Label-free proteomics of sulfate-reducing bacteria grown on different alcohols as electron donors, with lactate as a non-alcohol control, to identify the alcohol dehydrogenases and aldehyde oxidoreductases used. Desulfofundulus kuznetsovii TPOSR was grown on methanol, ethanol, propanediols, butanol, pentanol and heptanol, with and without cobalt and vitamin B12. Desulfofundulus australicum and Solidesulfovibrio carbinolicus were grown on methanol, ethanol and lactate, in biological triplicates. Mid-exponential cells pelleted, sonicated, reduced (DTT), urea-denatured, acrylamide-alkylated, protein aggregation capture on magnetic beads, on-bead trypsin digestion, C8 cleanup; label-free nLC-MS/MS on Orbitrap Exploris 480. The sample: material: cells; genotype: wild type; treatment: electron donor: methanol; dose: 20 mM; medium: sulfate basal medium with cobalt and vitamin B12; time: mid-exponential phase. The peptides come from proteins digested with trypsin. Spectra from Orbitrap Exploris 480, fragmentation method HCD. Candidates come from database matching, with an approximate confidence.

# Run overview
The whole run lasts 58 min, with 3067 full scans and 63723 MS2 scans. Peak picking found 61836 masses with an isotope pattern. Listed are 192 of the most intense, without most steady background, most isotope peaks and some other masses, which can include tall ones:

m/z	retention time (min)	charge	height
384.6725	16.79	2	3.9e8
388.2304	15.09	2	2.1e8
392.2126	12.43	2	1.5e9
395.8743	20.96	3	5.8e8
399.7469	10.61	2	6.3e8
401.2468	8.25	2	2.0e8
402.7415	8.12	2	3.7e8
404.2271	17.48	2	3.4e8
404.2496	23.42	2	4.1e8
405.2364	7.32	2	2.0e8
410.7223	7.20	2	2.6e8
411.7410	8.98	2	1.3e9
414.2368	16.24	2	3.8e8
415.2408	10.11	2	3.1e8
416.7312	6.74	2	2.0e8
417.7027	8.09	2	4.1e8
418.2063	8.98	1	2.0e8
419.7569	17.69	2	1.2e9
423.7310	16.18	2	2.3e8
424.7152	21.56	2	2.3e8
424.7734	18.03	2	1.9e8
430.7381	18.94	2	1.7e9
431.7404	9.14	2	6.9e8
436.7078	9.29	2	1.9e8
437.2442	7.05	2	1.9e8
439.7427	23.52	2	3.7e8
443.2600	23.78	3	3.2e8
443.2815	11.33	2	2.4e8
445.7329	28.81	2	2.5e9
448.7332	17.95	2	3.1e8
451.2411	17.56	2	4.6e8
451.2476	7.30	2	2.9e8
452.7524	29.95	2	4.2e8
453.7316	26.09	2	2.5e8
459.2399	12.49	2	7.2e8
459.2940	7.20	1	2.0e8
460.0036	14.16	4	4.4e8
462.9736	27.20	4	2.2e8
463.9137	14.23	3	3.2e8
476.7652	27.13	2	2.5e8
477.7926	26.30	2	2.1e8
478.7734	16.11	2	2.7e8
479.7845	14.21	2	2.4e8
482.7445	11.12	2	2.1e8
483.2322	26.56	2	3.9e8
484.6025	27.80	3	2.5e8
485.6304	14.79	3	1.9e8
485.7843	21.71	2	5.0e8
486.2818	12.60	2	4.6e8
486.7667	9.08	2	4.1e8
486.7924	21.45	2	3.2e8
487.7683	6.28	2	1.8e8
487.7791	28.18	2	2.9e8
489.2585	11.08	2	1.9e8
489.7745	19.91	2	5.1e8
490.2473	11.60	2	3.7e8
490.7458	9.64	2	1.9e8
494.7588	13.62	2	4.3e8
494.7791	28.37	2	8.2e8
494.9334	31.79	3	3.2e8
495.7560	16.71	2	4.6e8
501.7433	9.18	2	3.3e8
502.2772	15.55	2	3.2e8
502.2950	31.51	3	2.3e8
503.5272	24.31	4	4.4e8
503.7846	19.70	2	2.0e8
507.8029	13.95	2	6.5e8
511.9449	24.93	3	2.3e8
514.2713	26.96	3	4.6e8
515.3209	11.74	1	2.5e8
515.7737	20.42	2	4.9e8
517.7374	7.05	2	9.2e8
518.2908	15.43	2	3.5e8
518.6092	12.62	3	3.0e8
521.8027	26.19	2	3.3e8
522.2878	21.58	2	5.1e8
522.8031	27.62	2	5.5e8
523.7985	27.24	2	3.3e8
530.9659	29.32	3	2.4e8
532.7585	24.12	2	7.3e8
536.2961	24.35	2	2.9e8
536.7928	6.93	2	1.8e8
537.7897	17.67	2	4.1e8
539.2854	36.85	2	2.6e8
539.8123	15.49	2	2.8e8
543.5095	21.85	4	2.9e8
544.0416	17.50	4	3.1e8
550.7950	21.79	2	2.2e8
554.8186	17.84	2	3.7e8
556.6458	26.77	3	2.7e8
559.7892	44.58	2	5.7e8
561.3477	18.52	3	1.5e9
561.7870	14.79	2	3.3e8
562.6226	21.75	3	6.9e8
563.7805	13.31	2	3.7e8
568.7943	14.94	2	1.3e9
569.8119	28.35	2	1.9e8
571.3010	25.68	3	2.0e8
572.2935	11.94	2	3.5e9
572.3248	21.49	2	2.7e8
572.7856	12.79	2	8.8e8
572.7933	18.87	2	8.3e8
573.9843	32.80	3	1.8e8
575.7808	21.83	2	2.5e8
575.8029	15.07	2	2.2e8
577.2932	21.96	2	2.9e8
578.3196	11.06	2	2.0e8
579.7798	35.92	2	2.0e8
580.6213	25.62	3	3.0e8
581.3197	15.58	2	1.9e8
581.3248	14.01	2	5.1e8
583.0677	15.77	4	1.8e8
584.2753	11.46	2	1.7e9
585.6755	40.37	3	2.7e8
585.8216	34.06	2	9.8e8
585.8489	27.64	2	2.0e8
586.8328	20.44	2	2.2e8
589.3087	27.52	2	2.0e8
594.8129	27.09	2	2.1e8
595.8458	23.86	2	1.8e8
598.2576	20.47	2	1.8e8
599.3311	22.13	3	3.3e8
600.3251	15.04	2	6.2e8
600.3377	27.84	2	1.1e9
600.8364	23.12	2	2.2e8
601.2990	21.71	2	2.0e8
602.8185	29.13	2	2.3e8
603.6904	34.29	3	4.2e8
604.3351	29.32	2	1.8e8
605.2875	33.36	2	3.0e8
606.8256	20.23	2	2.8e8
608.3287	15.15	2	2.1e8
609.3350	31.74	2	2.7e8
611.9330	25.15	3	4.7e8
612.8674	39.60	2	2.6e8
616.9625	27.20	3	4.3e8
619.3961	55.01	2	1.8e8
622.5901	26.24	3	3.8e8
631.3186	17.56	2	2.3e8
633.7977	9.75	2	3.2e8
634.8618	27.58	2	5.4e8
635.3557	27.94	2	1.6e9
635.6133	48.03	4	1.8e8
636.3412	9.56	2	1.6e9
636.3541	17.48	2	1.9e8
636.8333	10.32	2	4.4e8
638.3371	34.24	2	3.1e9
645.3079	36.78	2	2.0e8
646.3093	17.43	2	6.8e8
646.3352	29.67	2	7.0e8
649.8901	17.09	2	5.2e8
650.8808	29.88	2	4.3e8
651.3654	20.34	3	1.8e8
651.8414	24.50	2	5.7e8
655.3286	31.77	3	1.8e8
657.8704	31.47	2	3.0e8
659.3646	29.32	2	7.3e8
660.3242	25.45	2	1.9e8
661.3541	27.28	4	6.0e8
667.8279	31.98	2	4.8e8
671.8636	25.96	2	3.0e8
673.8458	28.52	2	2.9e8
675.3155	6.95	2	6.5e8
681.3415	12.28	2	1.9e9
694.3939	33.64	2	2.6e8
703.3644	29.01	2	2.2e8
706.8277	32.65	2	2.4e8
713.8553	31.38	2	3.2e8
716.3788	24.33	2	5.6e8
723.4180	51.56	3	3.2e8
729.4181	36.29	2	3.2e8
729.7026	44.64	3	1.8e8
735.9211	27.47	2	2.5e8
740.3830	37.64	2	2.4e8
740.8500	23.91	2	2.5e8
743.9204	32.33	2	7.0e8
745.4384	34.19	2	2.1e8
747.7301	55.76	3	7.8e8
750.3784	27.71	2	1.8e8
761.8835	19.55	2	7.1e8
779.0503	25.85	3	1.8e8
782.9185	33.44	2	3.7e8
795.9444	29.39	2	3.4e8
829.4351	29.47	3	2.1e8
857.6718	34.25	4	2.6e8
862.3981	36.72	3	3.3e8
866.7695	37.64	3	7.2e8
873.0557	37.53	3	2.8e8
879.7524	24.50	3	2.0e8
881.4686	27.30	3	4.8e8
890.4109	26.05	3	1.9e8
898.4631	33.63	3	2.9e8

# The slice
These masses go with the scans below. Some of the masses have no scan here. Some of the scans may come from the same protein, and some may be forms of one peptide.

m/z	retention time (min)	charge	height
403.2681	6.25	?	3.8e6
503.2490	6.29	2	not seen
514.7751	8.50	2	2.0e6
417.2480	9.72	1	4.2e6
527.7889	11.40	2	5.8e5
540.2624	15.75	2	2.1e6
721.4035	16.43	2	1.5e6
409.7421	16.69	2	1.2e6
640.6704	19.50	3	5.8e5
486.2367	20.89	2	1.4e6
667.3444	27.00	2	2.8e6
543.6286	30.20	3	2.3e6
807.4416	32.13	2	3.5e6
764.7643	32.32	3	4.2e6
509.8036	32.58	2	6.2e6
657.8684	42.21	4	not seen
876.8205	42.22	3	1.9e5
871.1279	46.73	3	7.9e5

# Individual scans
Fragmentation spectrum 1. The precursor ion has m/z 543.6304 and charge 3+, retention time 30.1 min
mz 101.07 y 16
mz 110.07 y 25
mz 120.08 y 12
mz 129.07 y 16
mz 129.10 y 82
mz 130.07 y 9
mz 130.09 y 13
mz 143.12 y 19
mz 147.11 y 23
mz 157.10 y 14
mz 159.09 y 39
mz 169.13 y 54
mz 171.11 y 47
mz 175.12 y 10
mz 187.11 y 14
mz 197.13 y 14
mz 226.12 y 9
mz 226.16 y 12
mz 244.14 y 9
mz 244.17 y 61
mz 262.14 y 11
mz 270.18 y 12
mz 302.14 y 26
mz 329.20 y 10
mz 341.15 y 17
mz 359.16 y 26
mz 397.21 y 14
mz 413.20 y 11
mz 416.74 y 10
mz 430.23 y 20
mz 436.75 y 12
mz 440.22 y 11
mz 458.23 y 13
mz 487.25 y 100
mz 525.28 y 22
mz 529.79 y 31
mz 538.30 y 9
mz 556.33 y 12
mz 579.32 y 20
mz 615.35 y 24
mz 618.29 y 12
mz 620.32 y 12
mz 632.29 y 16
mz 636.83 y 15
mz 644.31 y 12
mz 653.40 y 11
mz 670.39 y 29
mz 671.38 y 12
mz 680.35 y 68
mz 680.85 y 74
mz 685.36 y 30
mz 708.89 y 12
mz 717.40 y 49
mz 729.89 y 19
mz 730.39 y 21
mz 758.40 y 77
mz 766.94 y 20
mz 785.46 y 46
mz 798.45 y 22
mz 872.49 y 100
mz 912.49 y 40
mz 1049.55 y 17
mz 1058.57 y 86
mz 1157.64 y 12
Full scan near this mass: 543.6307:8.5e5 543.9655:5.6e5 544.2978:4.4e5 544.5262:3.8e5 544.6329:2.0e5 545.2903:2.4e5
Best match: IGVSDVWSGLKPQDK (firm, 99%)
Assigned peaks: 147.11 = y1, 262.14 = y2, 487.25 = y4, 244.14 = y4++, 615.35 = y5, 785.46 = y7, 872.49 = y8, 436.75 = y8++, 1058.57 = y9, 529.79 = y9++, 1157.64 = y10, 579.32 = y10++, 636.83 = y11++, 680.35 = y12++, 729.89 = y13++, 758.40 = y14++, 171.11 = b2, 270.18 = b3, 129.10 = y1-H2O, 130.09 = y1-NH3, 143.12 = a2, 157.10 = internal GV, 187.11 = internal VS, 226.12 = internal PQ, 226.16 = internal KP, 302.14 = internal VSD, 341.15 = internal PQD, 359.16 = internal GVSD, 101.07 = Q immonium, 159.09 = W immonium, 680.85 = y12++ iso1, 730.39 = y13++ iso1

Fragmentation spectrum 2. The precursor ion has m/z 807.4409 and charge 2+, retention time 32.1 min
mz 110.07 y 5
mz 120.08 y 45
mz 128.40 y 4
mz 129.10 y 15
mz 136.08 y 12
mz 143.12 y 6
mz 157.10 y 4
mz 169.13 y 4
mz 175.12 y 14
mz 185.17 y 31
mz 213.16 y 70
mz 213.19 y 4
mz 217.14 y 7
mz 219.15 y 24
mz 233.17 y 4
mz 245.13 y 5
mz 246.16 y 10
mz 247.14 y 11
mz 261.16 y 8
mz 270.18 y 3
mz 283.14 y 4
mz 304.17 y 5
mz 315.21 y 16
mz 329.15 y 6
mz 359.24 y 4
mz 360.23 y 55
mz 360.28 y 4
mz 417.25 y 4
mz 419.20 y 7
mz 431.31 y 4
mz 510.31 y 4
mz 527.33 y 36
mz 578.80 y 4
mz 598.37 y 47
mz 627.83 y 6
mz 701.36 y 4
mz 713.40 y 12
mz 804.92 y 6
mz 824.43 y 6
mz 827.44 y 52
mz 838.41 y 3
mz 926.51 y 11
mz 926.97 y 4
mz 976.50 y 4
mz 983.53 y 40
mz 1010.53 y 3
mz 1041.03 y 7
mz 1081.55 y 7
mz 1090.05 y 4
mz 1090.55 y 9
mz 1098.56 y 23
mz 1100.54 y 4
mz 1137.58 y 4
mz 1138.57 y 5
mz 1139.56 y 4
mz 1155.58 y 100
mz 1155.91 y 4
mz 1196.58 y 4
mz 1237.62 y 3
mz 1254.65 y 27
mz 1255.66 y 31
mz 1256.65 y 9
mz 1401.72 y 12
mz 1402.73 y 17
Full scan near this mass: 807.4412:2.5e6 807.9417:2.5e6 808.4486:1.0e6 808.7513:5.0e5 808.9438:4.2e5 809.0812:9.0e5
Best match: VLFVGDGVNDAPALAR (firm, 99%)
Assigned peaks: 175.12 = y1, 246.16 = y2, 359.24 = y3, 527.33 = y5, 598.37 = y6, 713.40 = y7, 827.44 = y8, 926.51 = y9, 983.53 = y10, 1098.56 = y11, 1155.58 = y12, 1254.65 = y13, 627.83 = y13++, 1401.72 = y14, 701.36 = y14++, 213.16 = b2, 360.23 = b3, 510.31 = y5-NH3, 1137.58 = y12-H2O, 1237.62 = b13-H2O, 185.17 = a2, 129.10 = internal VG-CO, 157.10 = internal VG, 219.15 = internal FV-CO, 233.17 = internal LF-CO, 247.14 = internal FV, 261.16 = internal LF, 304.17 = internal FVG, 329.15 = internal VND, 417.25 = internal LFVG, 419.20 = internal FVGD, 120.08 = F immonium, 1138.57 = y12-H2O iso1, 1255.66 = y13 iso1, 1402.73 = y14 iso1

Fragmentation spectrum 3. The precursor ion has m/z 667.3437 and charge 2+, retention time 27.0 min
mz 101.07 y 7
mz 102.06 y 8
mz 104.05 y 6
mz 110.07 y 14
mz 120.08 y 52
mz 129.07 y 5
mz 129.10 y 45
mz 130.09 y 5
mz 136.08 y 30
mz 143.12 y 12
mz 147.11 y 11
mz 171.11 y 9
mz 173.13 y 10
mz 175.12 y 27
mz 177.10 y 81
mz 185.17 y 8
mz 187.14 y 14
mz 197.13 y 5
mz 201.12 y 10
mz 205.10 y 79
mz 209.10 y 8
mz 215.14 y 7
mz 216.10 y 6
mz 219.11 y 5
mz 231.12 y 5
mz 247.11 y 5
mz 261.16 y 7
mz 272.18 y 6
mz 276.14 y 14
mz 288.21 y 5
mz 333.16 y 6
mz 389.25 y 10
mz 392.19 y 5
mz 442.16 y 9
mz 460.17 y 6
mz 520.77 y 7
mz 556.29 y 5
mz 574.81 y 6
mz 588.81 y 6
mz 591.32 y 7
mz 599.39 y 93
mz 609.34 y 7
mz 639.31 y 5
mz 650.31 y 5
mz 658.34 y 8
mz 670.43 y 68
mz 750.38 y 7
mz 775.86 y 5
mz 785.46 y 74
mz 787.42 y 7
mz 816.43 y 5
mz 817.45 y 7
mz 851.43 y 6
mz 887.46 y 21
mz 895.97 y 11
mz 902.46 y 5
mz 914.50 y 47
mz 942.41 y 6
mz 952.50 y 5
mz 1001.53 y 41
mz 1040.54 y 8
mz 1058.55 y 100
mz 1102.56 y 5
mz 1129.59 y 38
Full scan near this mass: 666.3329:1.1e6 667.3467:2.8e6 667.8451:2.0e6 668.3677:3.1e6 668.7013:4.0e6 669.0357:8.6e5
Best match: GFAGSEDAPLTIR (firm, 99%)
Assigned peaks: 175.12 = y1, 288.21 = y2, 389.25 = y3, 599.39 = y5, 670.43 = y6, 785.46 = y7, 914.50 = y8, 1001.53 = y9, 1058.55 = y10, 1129.59 = y11, 205.10 = b2, 276.14 = b3, 333.16 = b4, 1040.54 = y10-H2O, 520.77 = y10-H2O++, 556.29 = y11-H2O++, 177.10 = a2, 658.34 = precursor-H2O++, 101.07 = internal AG-CO, 129.07 = internal AG, 187.14 = internal LT-CO, 197.13 = internal LT-H2O, 215.14 = internal LT, 216.10 = internal AGS, 219.11 = internal FA, 102.06 = E immonium, 120.08 = F immonium

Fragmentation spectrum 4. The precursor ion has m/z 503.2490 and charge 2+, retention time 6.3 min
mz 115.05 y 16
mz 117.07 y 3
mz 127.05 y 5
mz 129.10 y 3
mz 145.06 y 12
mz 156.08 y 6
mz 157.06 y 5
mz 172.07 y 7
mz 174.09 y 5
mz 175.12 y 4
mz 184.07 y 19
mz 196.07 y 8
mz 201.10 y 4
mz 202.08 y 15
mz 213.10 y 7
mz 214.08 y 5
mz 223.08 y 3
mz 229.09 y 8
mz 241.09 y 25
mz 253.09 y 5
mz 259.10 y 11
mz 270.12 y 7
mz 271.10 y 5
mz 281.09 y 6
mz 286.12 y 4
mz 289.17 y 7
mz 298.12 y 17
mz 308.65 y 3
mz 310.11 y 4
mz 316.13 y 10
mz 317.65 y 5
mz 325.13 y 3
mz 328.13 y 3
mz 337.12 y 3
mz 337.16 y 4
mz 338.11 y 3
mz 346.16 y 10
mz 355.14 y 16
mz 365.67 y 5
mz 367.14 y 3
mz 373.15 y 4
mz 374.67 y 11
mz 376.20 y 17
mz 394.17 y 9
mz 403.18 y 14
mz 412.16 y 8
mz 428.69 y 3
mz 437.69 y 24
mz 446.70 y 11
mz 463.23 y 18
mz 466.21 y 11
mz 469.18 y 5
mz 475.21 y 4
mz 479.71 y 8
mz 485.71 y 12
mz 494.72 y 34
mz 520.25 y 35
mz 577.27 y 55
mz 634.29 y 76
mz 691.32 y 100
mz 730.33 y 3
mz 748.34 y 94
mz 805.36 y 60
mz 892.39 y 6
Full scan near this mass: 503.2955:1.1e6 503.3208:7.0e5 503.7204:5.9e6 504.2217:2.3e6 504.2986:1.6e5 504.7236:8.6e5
Best match: ISGNDMVNR (good, 95%)
Assigned peaks: 175.12 = y1, 634.29 = y5, 317.65 = y5++, 748.34 = y6, 374.67 = y6++, 805.36 = y7, 403.18 = y7++, 892.39 = y8, 446.70 = y8++, 308.65 = y5-H2O++, 730.33 = y6-H2O, 365.67 = y6-H2O++, 394.17 = y7-H2O++, 437.69 = y8-H2O++, 241.09 = internal SGN-H2O, 259.10 = internal SGN

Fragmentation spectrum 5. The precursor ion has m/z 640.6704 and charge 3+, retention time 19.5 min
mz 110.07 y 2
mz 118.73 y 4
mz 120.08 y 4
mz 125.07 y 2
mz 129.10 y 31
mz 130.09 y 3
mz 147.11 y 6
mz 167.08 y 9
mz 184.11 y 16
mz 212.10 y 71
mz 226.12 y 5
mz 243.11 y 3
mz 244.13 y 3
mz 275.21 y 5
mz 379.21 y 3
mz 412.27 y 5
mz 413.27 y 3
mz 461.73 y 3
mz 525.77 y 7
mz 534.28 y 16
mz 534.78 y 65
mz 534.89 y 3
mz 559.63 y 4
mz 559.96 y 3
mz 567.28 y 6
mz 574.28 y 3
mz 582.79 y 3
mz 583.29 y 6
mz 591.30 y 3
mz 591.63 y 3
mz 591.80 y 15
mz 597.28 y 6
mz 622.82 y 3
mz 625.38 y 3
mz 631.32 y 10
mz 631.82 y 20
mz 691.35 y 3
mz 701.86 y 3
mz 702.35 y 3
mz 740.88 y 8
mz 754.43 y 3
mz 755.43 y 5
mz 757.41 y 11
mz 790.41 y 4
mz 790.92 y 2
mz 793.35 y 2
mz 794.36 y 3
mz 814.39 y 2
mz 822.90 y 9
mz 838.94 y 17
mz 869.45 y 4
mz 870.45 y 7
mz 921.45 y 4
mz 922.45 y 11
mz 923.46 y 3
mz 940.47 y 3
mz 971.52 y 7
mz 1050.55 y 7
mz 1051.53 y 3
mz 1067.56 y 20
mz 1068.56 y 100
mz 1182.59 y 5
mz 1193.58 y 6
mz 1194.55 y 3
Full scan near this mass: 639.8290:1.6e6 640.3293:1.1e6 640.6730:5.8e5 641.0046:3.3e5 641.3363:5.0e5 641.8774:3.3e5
Best match: none found

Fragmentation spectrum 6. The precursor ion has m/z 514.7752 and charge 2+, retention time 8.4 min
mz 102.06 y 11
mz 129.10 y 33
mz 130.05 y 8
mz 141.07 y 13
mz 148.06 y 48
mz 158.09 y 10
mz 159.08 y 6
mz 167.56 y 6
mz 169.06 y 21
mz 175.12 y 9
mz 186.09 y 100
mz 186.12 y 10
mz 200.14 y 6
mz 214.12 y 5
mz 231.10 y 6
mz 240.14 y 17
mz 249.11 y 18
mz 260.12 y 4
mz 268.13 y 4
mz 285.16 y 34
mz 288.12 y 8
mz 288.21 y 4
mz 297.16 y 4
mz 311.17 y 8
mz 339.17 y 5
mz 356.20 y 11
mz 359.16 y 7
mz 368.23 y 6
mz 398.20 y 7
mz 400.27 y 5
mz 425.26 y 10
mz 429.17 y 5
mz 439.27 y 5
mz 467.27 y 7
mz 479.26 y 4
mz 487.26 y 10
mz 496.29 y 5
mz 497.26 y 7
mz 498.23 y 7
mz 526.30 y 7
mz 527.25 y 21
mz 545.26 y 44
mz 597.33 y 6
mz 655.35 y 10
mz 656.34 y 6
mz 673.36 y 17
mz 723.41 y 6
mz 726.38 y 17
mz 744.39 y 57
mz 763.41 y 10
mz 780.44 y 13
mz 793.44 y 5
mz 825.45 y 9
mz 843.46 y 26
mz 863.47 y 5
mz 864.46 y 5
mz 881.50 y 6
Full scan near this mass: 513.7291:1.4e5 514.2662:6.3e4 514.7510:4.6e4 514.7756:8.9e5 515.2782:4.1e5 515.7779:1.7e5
Best match: ANVAKPAAGTE (firm, 99%)
Assigned peaks: 148.06 = y1, 249.11 = y2, 545.26 = y6, 673.36 = y7, 744.39 = y8, 843.46 = y9, 479.26 = y10++, 186.09 = b2, 285.16 = b3, 356.20 = b4, 723.41 = b8, 780.44 = b9, 130.05 = y1-H2O, 231.10 = y2-H2O, 288.12 = y3-H2O, 359.16 = y4-H2O, 527.25 = y6-H2O, 655.35 = y7-H2O, 726.38 = y8-H2O, 825.45 = y9-H2O, 169.06 = b2-NH3, 268.13 = b3-NH3, 339.17 = b4-NH3, 763.41 = b9-NH3, 864.46 = b10-NH3, 158.09 = a2, 141.07 = internal GT-H2O, 159.08 = internal GT, 186.12 = internal NV-CO, 200.14 = internal AK, 214.12 = internal NV, 240.14 = internal PAA, 297.16 = internal PAAG, 368.23 = internal AKPA, 398.20 = internal PAAGT, 102.06 = E immonium

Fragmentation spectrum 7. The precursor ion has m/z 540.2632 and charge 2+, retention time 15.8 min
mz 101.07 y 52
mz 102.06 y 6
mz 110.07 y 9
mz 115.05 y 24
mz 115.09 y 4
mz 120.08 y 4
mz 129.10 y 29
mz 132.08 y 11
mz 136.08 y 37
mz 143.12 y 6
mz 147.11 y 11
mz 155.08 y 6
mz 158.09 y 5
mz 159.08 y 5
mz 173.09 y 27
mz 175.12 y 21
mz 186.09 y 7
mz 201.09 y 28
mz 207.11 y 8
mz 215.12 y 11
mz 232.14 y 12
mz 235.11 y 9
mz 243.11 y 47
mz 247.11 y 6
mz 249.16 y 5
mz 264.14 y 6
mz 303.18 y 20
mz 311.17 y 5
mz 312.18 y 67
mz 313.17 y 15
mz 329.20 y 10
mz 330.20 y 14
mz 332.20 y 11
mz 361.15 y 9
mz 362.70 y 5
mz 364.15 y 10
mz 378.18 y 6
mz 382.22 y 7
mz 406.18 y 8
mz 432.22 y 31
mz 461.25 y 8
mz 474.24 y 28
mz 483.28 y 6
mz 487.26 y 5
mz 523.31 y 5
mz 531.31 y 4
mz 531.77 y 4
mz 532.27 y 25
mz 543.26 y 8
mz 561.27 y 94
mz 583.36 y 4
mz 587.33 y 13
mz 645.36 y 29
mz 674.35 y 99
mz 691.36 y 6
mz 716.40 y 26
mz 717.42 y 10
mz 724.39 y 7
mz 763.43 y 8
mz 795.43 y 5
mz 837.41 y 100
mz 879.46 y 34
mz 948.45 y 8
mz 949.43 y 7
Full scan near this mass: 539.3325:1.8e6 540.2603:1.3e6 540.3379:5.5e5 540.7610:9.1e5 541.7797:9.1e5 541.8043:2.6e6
Best match: GGQYLEEAGR (firm, 99%)
Assigned peaks: 175.12 = y1, 232.14 = y2, 303.18 = y3, 432.22 = y4, 561.27 = y5, 674.35 = y6, 837.41 = y7, 115.05 = b2, 243.11 = b3, 406.18 = b4, 158.09 = y1-NH3, 543.26 = y5-H2O, 948.45 = y8-NH3, 474.24 = y8-H2O++, 215.12 = a3, 378.18 = a4, 186.09 = internal GQ, 101.07 = Q immonium, 102.06 = E immonium, 136.08 = Y immonium
Looks chimeric with: AEYALAEGQK [z=2] - 147.11 = y1, 201.09 = b2, 364.15 = b3, 532.27 = y5, 645.36 = y6, 716.40 = y7, 879.46 = y8

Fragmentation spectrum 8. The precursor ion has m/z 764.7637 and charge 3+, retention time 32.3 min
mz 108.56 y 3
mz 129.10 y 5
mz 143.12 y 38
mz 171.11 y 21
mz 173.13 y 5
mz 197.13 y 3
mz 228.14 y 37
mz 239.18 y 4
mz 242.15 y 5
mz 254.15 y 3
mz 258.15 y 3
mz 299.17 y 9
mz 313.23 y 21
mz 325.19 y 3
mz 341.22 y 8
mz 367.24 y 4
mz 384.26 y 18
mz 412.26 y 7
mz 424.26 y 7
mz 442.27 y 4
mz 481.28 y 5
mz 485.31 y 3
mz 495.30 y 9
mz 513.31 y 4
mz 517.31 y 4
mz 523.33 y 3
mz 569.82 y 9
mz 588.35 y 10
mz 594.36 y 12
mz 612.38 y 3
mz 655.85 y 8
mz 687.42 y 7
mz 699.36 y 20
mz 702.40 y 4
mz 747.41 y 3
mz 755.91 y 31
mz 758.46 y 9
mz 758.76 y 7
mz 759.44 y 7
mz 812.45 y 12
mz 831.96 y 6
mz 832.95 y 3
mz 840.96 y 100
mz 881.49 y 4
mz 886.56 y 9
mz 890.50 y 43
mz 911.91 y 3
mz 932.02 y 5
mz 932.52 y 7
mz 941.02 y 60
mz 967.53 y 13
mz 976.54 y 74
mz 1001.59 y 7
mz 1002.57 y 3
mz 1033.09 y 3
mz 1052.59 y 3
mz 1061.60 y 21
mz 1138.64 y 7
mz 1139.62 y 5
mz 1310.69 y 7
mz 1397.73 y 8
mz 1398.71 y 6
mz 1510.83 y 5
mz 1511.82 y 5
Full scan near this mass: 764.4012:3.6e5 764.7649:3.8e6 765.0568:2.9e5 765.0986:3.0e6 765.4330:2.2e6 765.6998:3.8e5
Best match: GLGLATVGILSGDHDKAVATLAGR (firm, 99%)
Assigned peaks: 517.31 = y5, 588.35 = y6, 687.42 = y7, 758.46 = y8, 886.56 = y9, 1001.59 = y10, 1138.64 = y11, 569.82 = y11++, 1310.69 = y13, 655.85 = y13++, 1397.73 = y14, 699.36 = y14++, 1510.83 = y15, 755.91 = y15++, 812.45 = y16++, 840.96 = y17++, 890.50 = y18++, 941.02 = y19++, 976.54 = y20++, 1033.09 = y21++, 1061.60 = y22++, 171.11 = b2, 228.14 = b3, 341.22 = b4, 412.26 = b5, 513.31 = b6, 612.38 = b7, 831.96 = y17-H2O++, 881.49 = y18-H2O++, 932.02 = y19-H2O++, 932.52 = y19-NH3++, 967.53 = y20-H2O++, 1052.59 = y22-H2O++, 495.30 = b6-H2O, 594.36 = b7-H2O, 143.12 = a2, 313.23 = a4, 384.26 = a5, 485.31 = a6, 758.76 = precursor-H2O+++, 242.15 = internal GLA, 258.15 = internal TVG, 1511.82 = y15 iso1

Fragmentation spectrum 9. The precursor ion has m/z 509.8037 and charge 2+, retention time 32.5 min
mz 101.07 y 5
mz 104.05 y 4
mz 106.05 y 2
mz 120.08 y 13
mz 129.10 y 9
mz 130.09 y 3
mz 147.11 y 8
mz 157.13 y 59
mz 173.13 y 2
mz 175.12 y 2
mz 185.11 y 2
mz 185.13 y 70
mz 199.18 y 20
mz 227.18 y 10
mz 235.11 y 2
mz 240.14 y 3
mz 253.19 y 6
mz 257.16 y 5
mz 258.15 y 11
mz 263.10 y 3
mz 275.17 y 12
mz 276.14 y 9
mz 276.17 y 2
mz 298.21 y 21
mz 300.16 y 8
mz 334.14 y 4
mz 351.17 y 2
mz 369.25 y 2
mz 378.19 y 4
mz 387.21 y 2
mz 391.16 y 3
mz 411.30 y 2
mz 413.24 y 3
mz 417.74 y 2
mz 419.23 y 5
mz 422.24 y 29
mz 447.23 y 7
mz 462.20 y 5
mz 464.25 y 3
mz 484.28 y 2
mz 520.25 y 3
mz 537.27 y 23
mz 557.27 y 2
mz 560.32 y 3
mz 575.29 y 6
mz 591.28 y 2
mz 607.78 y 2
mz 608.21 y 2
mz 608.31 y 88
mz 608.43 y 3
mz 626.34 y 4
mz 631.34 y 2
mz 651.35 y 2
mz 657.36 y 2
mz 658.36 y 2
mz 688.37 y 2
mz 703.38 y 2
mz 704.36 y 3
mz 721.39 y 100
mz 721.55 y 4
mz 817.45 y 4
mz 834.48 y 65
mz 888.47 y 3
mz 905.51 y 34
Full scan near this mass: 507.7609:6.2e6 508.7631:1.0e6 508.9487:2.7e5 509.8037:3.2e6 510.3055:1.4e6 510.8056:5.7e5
Best match: LAILADFQK (firm, 99%)
Assigned peaks: 147.11 = y1, 275.17 = y2, 422.24 = y3, 537.27 = y4, 608.31 = y5, 721.39 = y6, 834.48 = y7, 417.74 = y7++, 905.51 = y8, 185.13 = b2, 298.21 = b3, 411.30 = b4, 129.10 = y1-H2O, 130.09 = y1-NH3, 257.16 = y2-H2O, 258.15 = y2-NH3, 520.25 = y4-NH3, 591.28 = y5-NH3, 703.38 = y6-H2O, 704.36 = y6-NH3, 817.45 = y7-NH3, 157.13 = a2, 199.18 = internal IL-CO, 227.18 = internal IL, 235.11 = internal DF-CO, 263.10 = internal DF, 276.14 = internal FQ, 300.16 = internal LAD, 334.14 = internal ADF, 391.16 = internal DFQ, 413.24 = internal ILAD, 447.23 = internal LADF, 462.20 = internal ADFQ, 101.07 = Q immonium, 120.08 = F immonium

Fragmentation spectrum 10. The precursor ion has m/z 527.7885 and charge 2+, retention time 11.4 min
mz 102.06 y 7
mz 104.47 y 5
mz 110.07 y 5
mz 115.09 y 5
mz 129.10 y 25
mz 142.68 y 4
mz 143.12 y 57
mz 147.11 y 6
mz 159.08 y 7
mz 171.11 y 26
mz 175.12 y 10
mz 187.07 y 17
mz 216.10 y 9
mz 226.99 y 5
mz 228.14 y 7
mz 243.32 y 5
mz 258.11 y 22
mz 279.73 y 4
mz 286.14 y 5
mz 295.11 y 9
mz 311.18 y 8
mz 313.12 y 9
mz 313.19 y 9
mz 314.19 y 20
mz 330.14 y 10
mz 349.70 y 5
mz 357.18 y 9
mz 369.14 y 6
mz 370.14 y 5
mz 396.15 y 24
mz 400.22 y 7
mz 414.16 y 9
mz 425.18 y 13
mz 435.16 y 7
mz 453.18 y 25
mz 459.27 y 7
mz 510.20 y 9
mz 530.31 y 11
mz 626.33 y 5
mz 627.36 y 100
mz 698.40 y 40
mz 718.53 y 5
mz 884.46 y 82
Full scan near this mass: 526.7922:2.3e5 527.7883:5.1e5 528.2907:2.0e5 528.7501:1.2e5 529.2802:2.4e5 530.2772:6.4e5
Best match: AVGEAPAAAAAR (firm, 99%)
Assigned peaks: 175.12 = y1, 459.27 = y5, 530.31 = y6, 627.36 = y7, 314.19 = y7++, 698.40 = y8, 349.70 = y8++, 884.46 = y10, 171.11 = b2, 228.14 = b3, 357.18 = b4, 143.12 = a2, 159.08 = internal GE-CO, 187.07 = internal GE, 258.11 = internal GEA, 286.14 = internal VGE, 311.18 = internal APAA, 102.06 = E immonium

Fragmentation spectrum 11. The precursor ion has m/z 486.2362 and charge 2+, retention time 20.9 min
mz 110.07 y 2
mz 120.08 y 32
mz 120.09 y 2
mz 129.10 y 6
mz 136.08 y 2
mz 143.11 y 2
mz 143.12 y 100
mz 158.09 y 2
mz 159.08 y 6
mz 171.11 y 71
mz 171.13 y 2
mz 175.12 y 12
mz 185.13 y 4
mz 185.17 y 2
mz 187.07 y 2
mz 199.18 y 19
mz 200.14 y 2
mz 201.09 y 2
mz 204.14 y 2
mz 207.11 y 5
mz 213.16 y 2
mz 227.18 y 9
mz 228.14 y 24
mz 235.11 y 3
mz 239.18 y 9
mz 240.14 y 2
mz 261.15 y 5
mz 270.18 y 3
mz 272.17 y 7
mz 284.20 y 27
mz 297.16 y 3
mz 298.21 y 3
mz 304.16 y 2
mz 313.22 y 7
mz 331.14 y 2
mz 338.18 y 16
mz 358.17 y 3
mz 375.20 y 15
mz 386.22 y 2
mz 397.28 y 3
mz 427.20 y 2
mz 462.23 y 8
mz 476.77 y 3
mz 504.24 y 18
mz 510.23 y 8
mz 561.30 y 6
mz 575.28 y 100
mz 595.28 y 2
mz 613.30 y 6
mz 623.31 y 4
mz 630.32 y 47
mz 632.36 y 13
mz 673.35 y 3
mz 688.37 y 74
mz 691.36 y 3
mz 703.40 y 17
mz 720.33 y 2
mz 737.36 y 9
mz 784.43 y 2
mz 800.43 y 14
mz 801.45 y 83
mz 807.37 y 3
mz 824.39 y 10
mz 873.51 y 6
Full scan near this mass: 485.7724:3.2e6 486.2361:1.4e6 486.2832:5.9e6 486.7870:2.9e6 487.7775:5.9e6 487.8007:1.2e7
Best match: FSNLGDYR (good, 90%)
Assigned peaks: 175.12 = y1, 338.18 = y2, 510.23 = y4, 623.31 = y5, 737.36 = y6, 824.39 = y7, 235.11 = b2, 462.23 = b4, 158.09 = y1-NH3, 720.33 = y6-NH3, 807.37 = y7-NH3, 331.14 = b3-H2O, 207.11 = a2, 120.08 = F immonium, 136.08 = Y immonium

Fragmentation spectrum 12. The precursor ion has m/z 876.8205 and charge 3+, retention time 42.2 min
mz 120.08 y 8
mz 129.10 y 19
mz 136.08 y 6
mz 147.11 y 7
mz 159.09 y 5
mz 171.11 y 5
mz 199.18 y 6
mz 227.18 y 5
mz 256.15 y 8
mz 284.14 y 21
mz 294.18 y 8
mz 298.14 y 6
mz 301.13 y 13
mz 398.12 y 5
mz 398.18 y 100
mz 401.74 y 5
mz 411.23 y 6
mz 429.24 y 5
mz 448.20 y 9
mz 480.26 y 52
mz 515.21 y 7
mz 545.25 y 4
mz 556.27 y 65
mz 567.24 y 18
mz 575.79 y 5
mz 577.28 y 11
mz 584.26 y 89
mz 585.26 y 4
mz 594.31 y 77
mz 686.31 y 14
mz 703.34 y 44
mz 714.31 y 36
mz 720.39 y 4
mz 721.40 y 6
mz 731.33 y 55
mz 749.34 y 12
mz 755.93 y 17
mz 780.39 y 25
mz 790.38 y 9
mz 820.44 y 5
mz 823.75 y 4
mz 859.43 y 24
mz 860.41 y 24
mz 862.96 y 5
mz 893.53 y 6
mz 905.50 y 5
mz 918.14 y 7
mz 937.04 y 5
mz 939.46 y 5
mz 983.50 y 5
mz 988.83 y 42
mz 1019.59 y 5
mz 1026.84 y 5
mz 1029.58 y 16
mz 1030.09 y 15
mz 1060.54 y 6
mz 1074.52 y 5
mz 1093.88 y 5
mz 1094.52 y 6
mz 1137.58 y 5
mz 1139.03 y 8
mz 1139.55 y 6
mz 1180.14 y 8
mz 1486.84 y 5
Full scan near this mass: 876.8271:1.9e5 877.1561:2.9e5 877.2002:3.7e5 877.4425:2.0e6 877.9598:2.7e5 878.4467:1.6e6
Relative to scan 1, the neutral mass is about 999.57 Da heavier. Recurring here: that scan's b2 and y1. Moved by the same mass, divided by the ion's charge: that scan's y4 to 1486.84 (y13 here), y9++ to 1029.58 (y18++ here), y12++ to 1180.14 (y21++ here).
Best match: IGVSDVWSGLKPQDKLAILADFQK (good, 90%)
Assigned peaks: 147.11 = y1, 721.40 = y6, 905.50 = y8, 1486.84 = y13, 1029.58 = y18++, 1180.14 = y21++, 171.11 = b2, 129.10 = y1-H2O, 120.08 = F immonium, 159.09 = W immonium

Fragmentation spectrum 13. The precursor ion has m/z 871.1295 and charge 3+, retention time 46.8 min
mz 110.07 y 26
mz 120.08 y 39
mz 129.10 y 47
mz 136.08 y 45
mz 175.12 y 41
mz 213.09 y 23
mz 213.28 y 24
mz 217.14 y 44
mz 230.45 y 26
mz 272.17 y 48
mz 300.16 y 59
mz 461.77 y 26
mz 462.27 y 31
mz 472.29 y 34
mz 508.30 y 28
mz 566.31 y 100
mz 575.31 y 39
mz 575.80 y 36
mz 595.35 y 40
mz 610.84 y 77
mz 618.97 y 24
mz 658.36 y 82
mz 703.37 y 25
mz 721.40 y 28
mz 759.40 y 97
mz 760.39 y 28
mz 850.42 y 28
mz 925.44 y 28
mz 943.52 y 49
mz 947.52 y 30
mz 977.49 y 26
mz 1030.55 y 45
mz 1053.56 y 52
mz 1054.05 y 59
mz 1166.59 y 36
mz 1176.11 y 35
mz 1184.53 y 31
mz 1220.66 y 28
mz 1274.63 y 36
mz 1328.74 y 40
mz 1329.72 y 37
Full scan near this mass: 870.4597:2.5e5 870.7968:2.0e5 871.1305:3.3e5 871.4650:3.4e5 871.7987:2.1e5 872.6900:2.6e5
Best match: IPVDAVIEAGTTAVDESALTGESLPR (good, 90%)
Assigned peaks: 175.12 = y1, 272.17 = y2, 472.29 = y4, 658.36 = y6, 759.40 = y7, 943.52 = y9, 1030.55 = y10, 1274.63 = y12, 595.35 = b6, 947.52 = b10-H2O, 1220.66 = b13-H2O

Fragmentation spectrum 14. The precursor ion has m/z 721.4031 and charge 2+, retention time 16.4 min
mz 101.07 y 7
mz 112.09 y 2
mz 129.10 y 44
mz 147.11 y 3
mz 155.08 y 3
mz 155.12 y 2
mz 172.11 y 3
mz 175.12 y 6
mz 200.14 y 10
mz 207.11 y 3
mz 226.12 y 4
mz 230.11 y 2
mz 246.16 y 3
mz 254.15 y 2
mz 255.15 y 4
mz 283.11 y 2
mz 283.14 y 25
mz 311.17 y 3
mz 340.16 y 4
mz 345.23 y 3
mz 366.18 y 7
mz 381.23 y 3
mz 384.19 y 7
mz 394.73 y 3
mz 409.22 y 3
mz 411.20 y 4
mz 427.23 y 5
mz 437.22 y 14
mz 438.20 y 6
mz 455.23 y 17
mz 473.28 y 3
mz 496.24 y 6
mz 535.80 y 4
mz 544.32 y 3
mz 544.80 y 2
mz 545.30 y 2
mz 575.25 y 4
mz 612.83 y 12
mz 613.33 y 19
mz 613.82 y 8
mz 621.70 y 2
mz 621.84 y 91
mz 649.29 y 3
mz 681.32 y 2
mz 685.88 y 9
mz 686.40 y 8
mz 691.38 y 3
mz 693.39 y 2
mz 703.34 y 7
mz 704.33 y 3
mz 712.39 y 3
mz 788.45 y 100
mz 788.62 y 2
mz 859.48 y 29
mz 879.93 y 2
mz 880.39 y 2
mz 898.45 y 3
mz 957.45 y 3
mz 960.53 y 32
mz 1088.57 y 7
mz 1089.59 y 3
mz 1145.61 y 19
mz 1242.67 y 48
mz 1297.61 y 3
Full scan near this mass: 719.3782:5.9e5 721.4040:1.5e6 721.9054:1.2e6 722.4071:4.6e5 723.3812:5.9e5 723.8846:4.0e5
Best match: AKPGQTAPFAQVAR (firm, 99%)
Assigned peaks: 175.12 = y1, 246.16 = y2, 345.23 = y3, 473.28 = y4, 544.32 = y5, 788.45 = y7, 394.73 = y7++, 859.48 = y8, 960.53 = y9, 544.80 = y10++, 1145.61 = y11, 1242.67 = y12, 621.84 = y12++, 685.88 = y13++, 200.14 = b2, 535.80 = y10-H2O++, 612.83 = y12-H2O++, 613.33 = y12-NH3++, 155.08 = internal PG, 230.11 = internal QT, 283.14 = internal PGQ, 384.19 = internal PGQT, 455.23 = internal PGQTA, 101.07 = Q immonium, 112.09 = R-NH3 immonium

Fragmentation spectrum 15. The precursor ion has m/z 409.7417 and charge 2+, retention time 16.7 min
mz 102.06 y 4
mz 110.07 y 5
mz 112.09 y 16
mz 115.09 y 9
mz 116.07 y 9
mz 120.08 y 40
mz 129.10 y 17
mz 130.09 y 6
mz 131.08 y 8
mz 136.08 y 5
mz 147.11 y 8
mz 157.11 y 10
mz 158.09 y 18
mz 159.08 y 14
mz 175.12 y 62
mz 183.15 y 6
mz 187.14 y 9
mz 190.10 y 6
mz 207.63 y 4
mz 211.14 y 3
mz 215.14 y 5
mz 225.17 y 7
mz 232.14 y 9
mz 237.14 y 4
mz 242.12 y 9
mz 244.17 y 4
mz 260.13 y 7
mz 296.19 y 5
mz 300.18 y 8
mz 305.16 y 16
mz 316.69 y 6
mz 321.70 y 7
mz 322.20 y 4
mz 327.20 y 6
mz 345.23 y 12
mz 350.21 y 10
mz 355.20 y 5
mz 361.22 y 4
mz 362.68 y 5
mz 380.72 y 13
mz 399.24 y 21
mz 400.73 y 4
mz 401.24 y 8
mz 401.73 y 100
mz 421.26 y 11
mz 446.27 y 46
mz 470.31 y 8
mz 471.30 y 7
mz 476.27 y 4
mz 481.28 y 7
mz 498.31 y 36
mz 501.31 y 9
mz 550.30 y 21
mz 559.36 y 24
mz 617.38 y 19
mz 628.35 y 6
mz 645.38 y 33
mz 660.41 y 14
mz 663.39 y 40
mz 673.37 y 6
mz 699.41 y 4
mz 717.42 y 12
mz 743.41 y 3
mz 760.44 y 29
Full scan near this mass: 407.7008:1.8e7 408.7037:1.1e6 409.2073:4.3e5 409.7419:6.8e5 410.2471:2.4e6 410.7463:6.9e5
Best match: TGTLTLGR (firm, 99%)
Assigned peaks: 175.12 = y1, 232.14 = y2, 345.23 = y3, 446.27 = y4, 559.36 = y5, 660.41 = y6, 717.42 = y7, 159.08 = b2, 260.13 = b3, 157.11 = y1-H2O, 158.09 = y1-NH3, 321.70 = y6-H2O++, 699.41 = y7-H2O, 350.21 = y7-H2O++, 242.12 = b3-H2O, 355.20 = b4-H2O, 131.08 = a2, 112.09 = R-NH3 immonium

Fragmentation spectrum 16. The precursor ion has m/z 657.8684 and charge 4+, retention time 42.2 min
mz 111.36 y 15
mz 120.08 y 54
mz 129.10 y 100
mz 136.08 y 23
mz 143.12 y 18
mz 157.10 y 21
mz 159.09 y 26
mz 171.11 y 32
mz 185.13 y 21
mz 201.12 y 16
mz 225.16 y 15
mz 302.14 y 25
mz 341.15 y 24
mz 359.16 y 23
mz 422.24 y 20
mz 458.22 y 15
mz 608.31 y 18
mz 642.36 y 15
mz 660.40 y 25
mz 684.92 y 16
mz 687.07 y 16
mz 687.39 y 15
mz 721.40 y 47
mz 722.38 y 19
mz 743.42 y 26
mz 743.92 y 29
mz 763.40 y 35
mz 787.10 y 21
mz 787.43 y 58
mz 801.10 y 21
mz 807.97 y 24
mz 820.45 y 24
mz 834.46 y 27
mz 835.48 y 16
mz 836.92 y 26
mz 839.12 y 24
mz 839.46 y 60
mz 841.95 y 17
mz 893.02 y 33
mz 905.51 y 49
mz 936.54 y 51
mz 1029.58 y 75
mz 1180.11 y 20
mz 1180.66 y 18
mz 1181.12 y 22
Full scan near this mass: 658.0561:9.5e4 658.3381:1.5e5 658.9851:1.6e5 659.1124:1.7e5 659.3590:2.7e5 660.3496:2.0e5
Same neutral mass as scan 12, in a different charge state and at about the same time. The peaks in common include scan 12's b2, y6, y8 and y18++.
Best match: IGVSDVWSGLKPQDKLAILADFQK (firm, 99%)
Assigned peaks: 422.24 = y3, 608.31 = y5, 721.40 = y6, 834.46 = y7, 905.51 = y8, 743.92 = y13++, 807.97 = y14++, 893.02 = y16++, 936.54 = y17++, 1029.58 = y18++, 787.10 = y21+++, 839.12 = y23+++, 171.11 = b2, 129.10 = y1-H2O, 143.12 = a2, 157.10 = internal GV, 185.13 = internal LA, 302.14 = internal VSD, 341.15 = internal PQD, 359.16 = internal GVSD, 120.08 = F immonium, 159.09 = W immonium, 839.46 = y23+++ iso1

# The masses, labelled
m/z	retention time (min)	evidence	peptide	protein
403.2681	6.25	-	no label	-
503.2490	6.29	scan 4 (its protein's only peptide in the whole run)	ISGNDMVNR	Aldehyde ferredoxin oxidoreductase (A0A6N7ILA7) (rests on one peptide)
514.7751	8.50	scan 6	ANVAKPAAGTE	Alpha-acetolactate decarboxylase (A0A4P6HRN4)
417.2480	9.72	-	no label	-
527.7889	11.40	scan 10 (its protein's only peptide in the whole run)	AVGEAPAAAAAR	ABC transporter permease (A0A4P6HSR5) (rests on one peptide)
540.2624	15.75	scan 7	GGQYLEEAGR	P-type Zn(2+) transporter (A0A4P6HM71)
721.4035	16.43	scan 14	AKPGQTAPFAQVAR	Alpha-acetolactate decarboxylase (A0A4P6HRN4)
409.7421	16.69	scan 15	TGTLTLGR	P-type Zn(2+) transporter (A0A4P6HM71)
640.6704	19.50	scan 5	no label	-
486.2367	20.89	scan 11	FSNLGDYR	P-type Zn(2+) transporter (A0A4P6HM71)
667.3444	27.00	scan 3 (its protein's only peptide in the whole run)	GFAGSEDAPLTIR	Right-handed parallel beta-helix repeat-containing protein (A0A4P6HNQ4) (rests on one peptide)
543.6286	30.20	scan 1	IGVSDVWSGLKPQDK	P-type Zn(2+) transporter (A0A4P6HM71)
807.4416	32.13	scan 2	VLFVGDGVNDAPALAR	P-type Zn(2+) transporter (A0A4P6HM71)
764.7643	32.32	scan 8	GLGLATVGILSGDHDKAVATLAGR	P-type Zn(2+) transporter (A0A4P6HM71)
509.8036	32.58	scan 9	LAILADFQK	P-type Zn(2+) transporter (A0A4P6HM71)
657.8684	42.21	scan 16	IGVSDVWSGLKPQDKLAILADFQK	P-type Zn(2+) transporter (A0A4P6HM71)
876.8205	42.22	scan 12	IGVSDVWSGLKPQDKLAILADFQK	P-type Zn(2+) transporter (A0A4P6HM71)
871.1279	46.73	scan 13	IPVDAVIEAGTTAVDESALTGESLPR	P-type Zn(2+) transporter (A0A4P6HM71)

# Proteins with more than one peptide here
- Scans 1, 2, 7, 8, 9, 11, 12, 13, 15 and 16: 9 peptides of P-type Zn(2+) transporter (C3Y92_13170, A0A4P6HM71, Solidesulfovibrio carbinolicus). These scans cover residues 5-12, 162-187, 304-313, 322-329, 463-510 and 515-530 of its 634 residues.
- Scans 6 and 14: 2 peptides of Alpha-acetolactate decarboxylase (C3Y92_14285, A0A4P6HRN4, Solidesulfovibrio carbinolicus). These scans cover residues 106-119 and 259-269 of its 269 residues.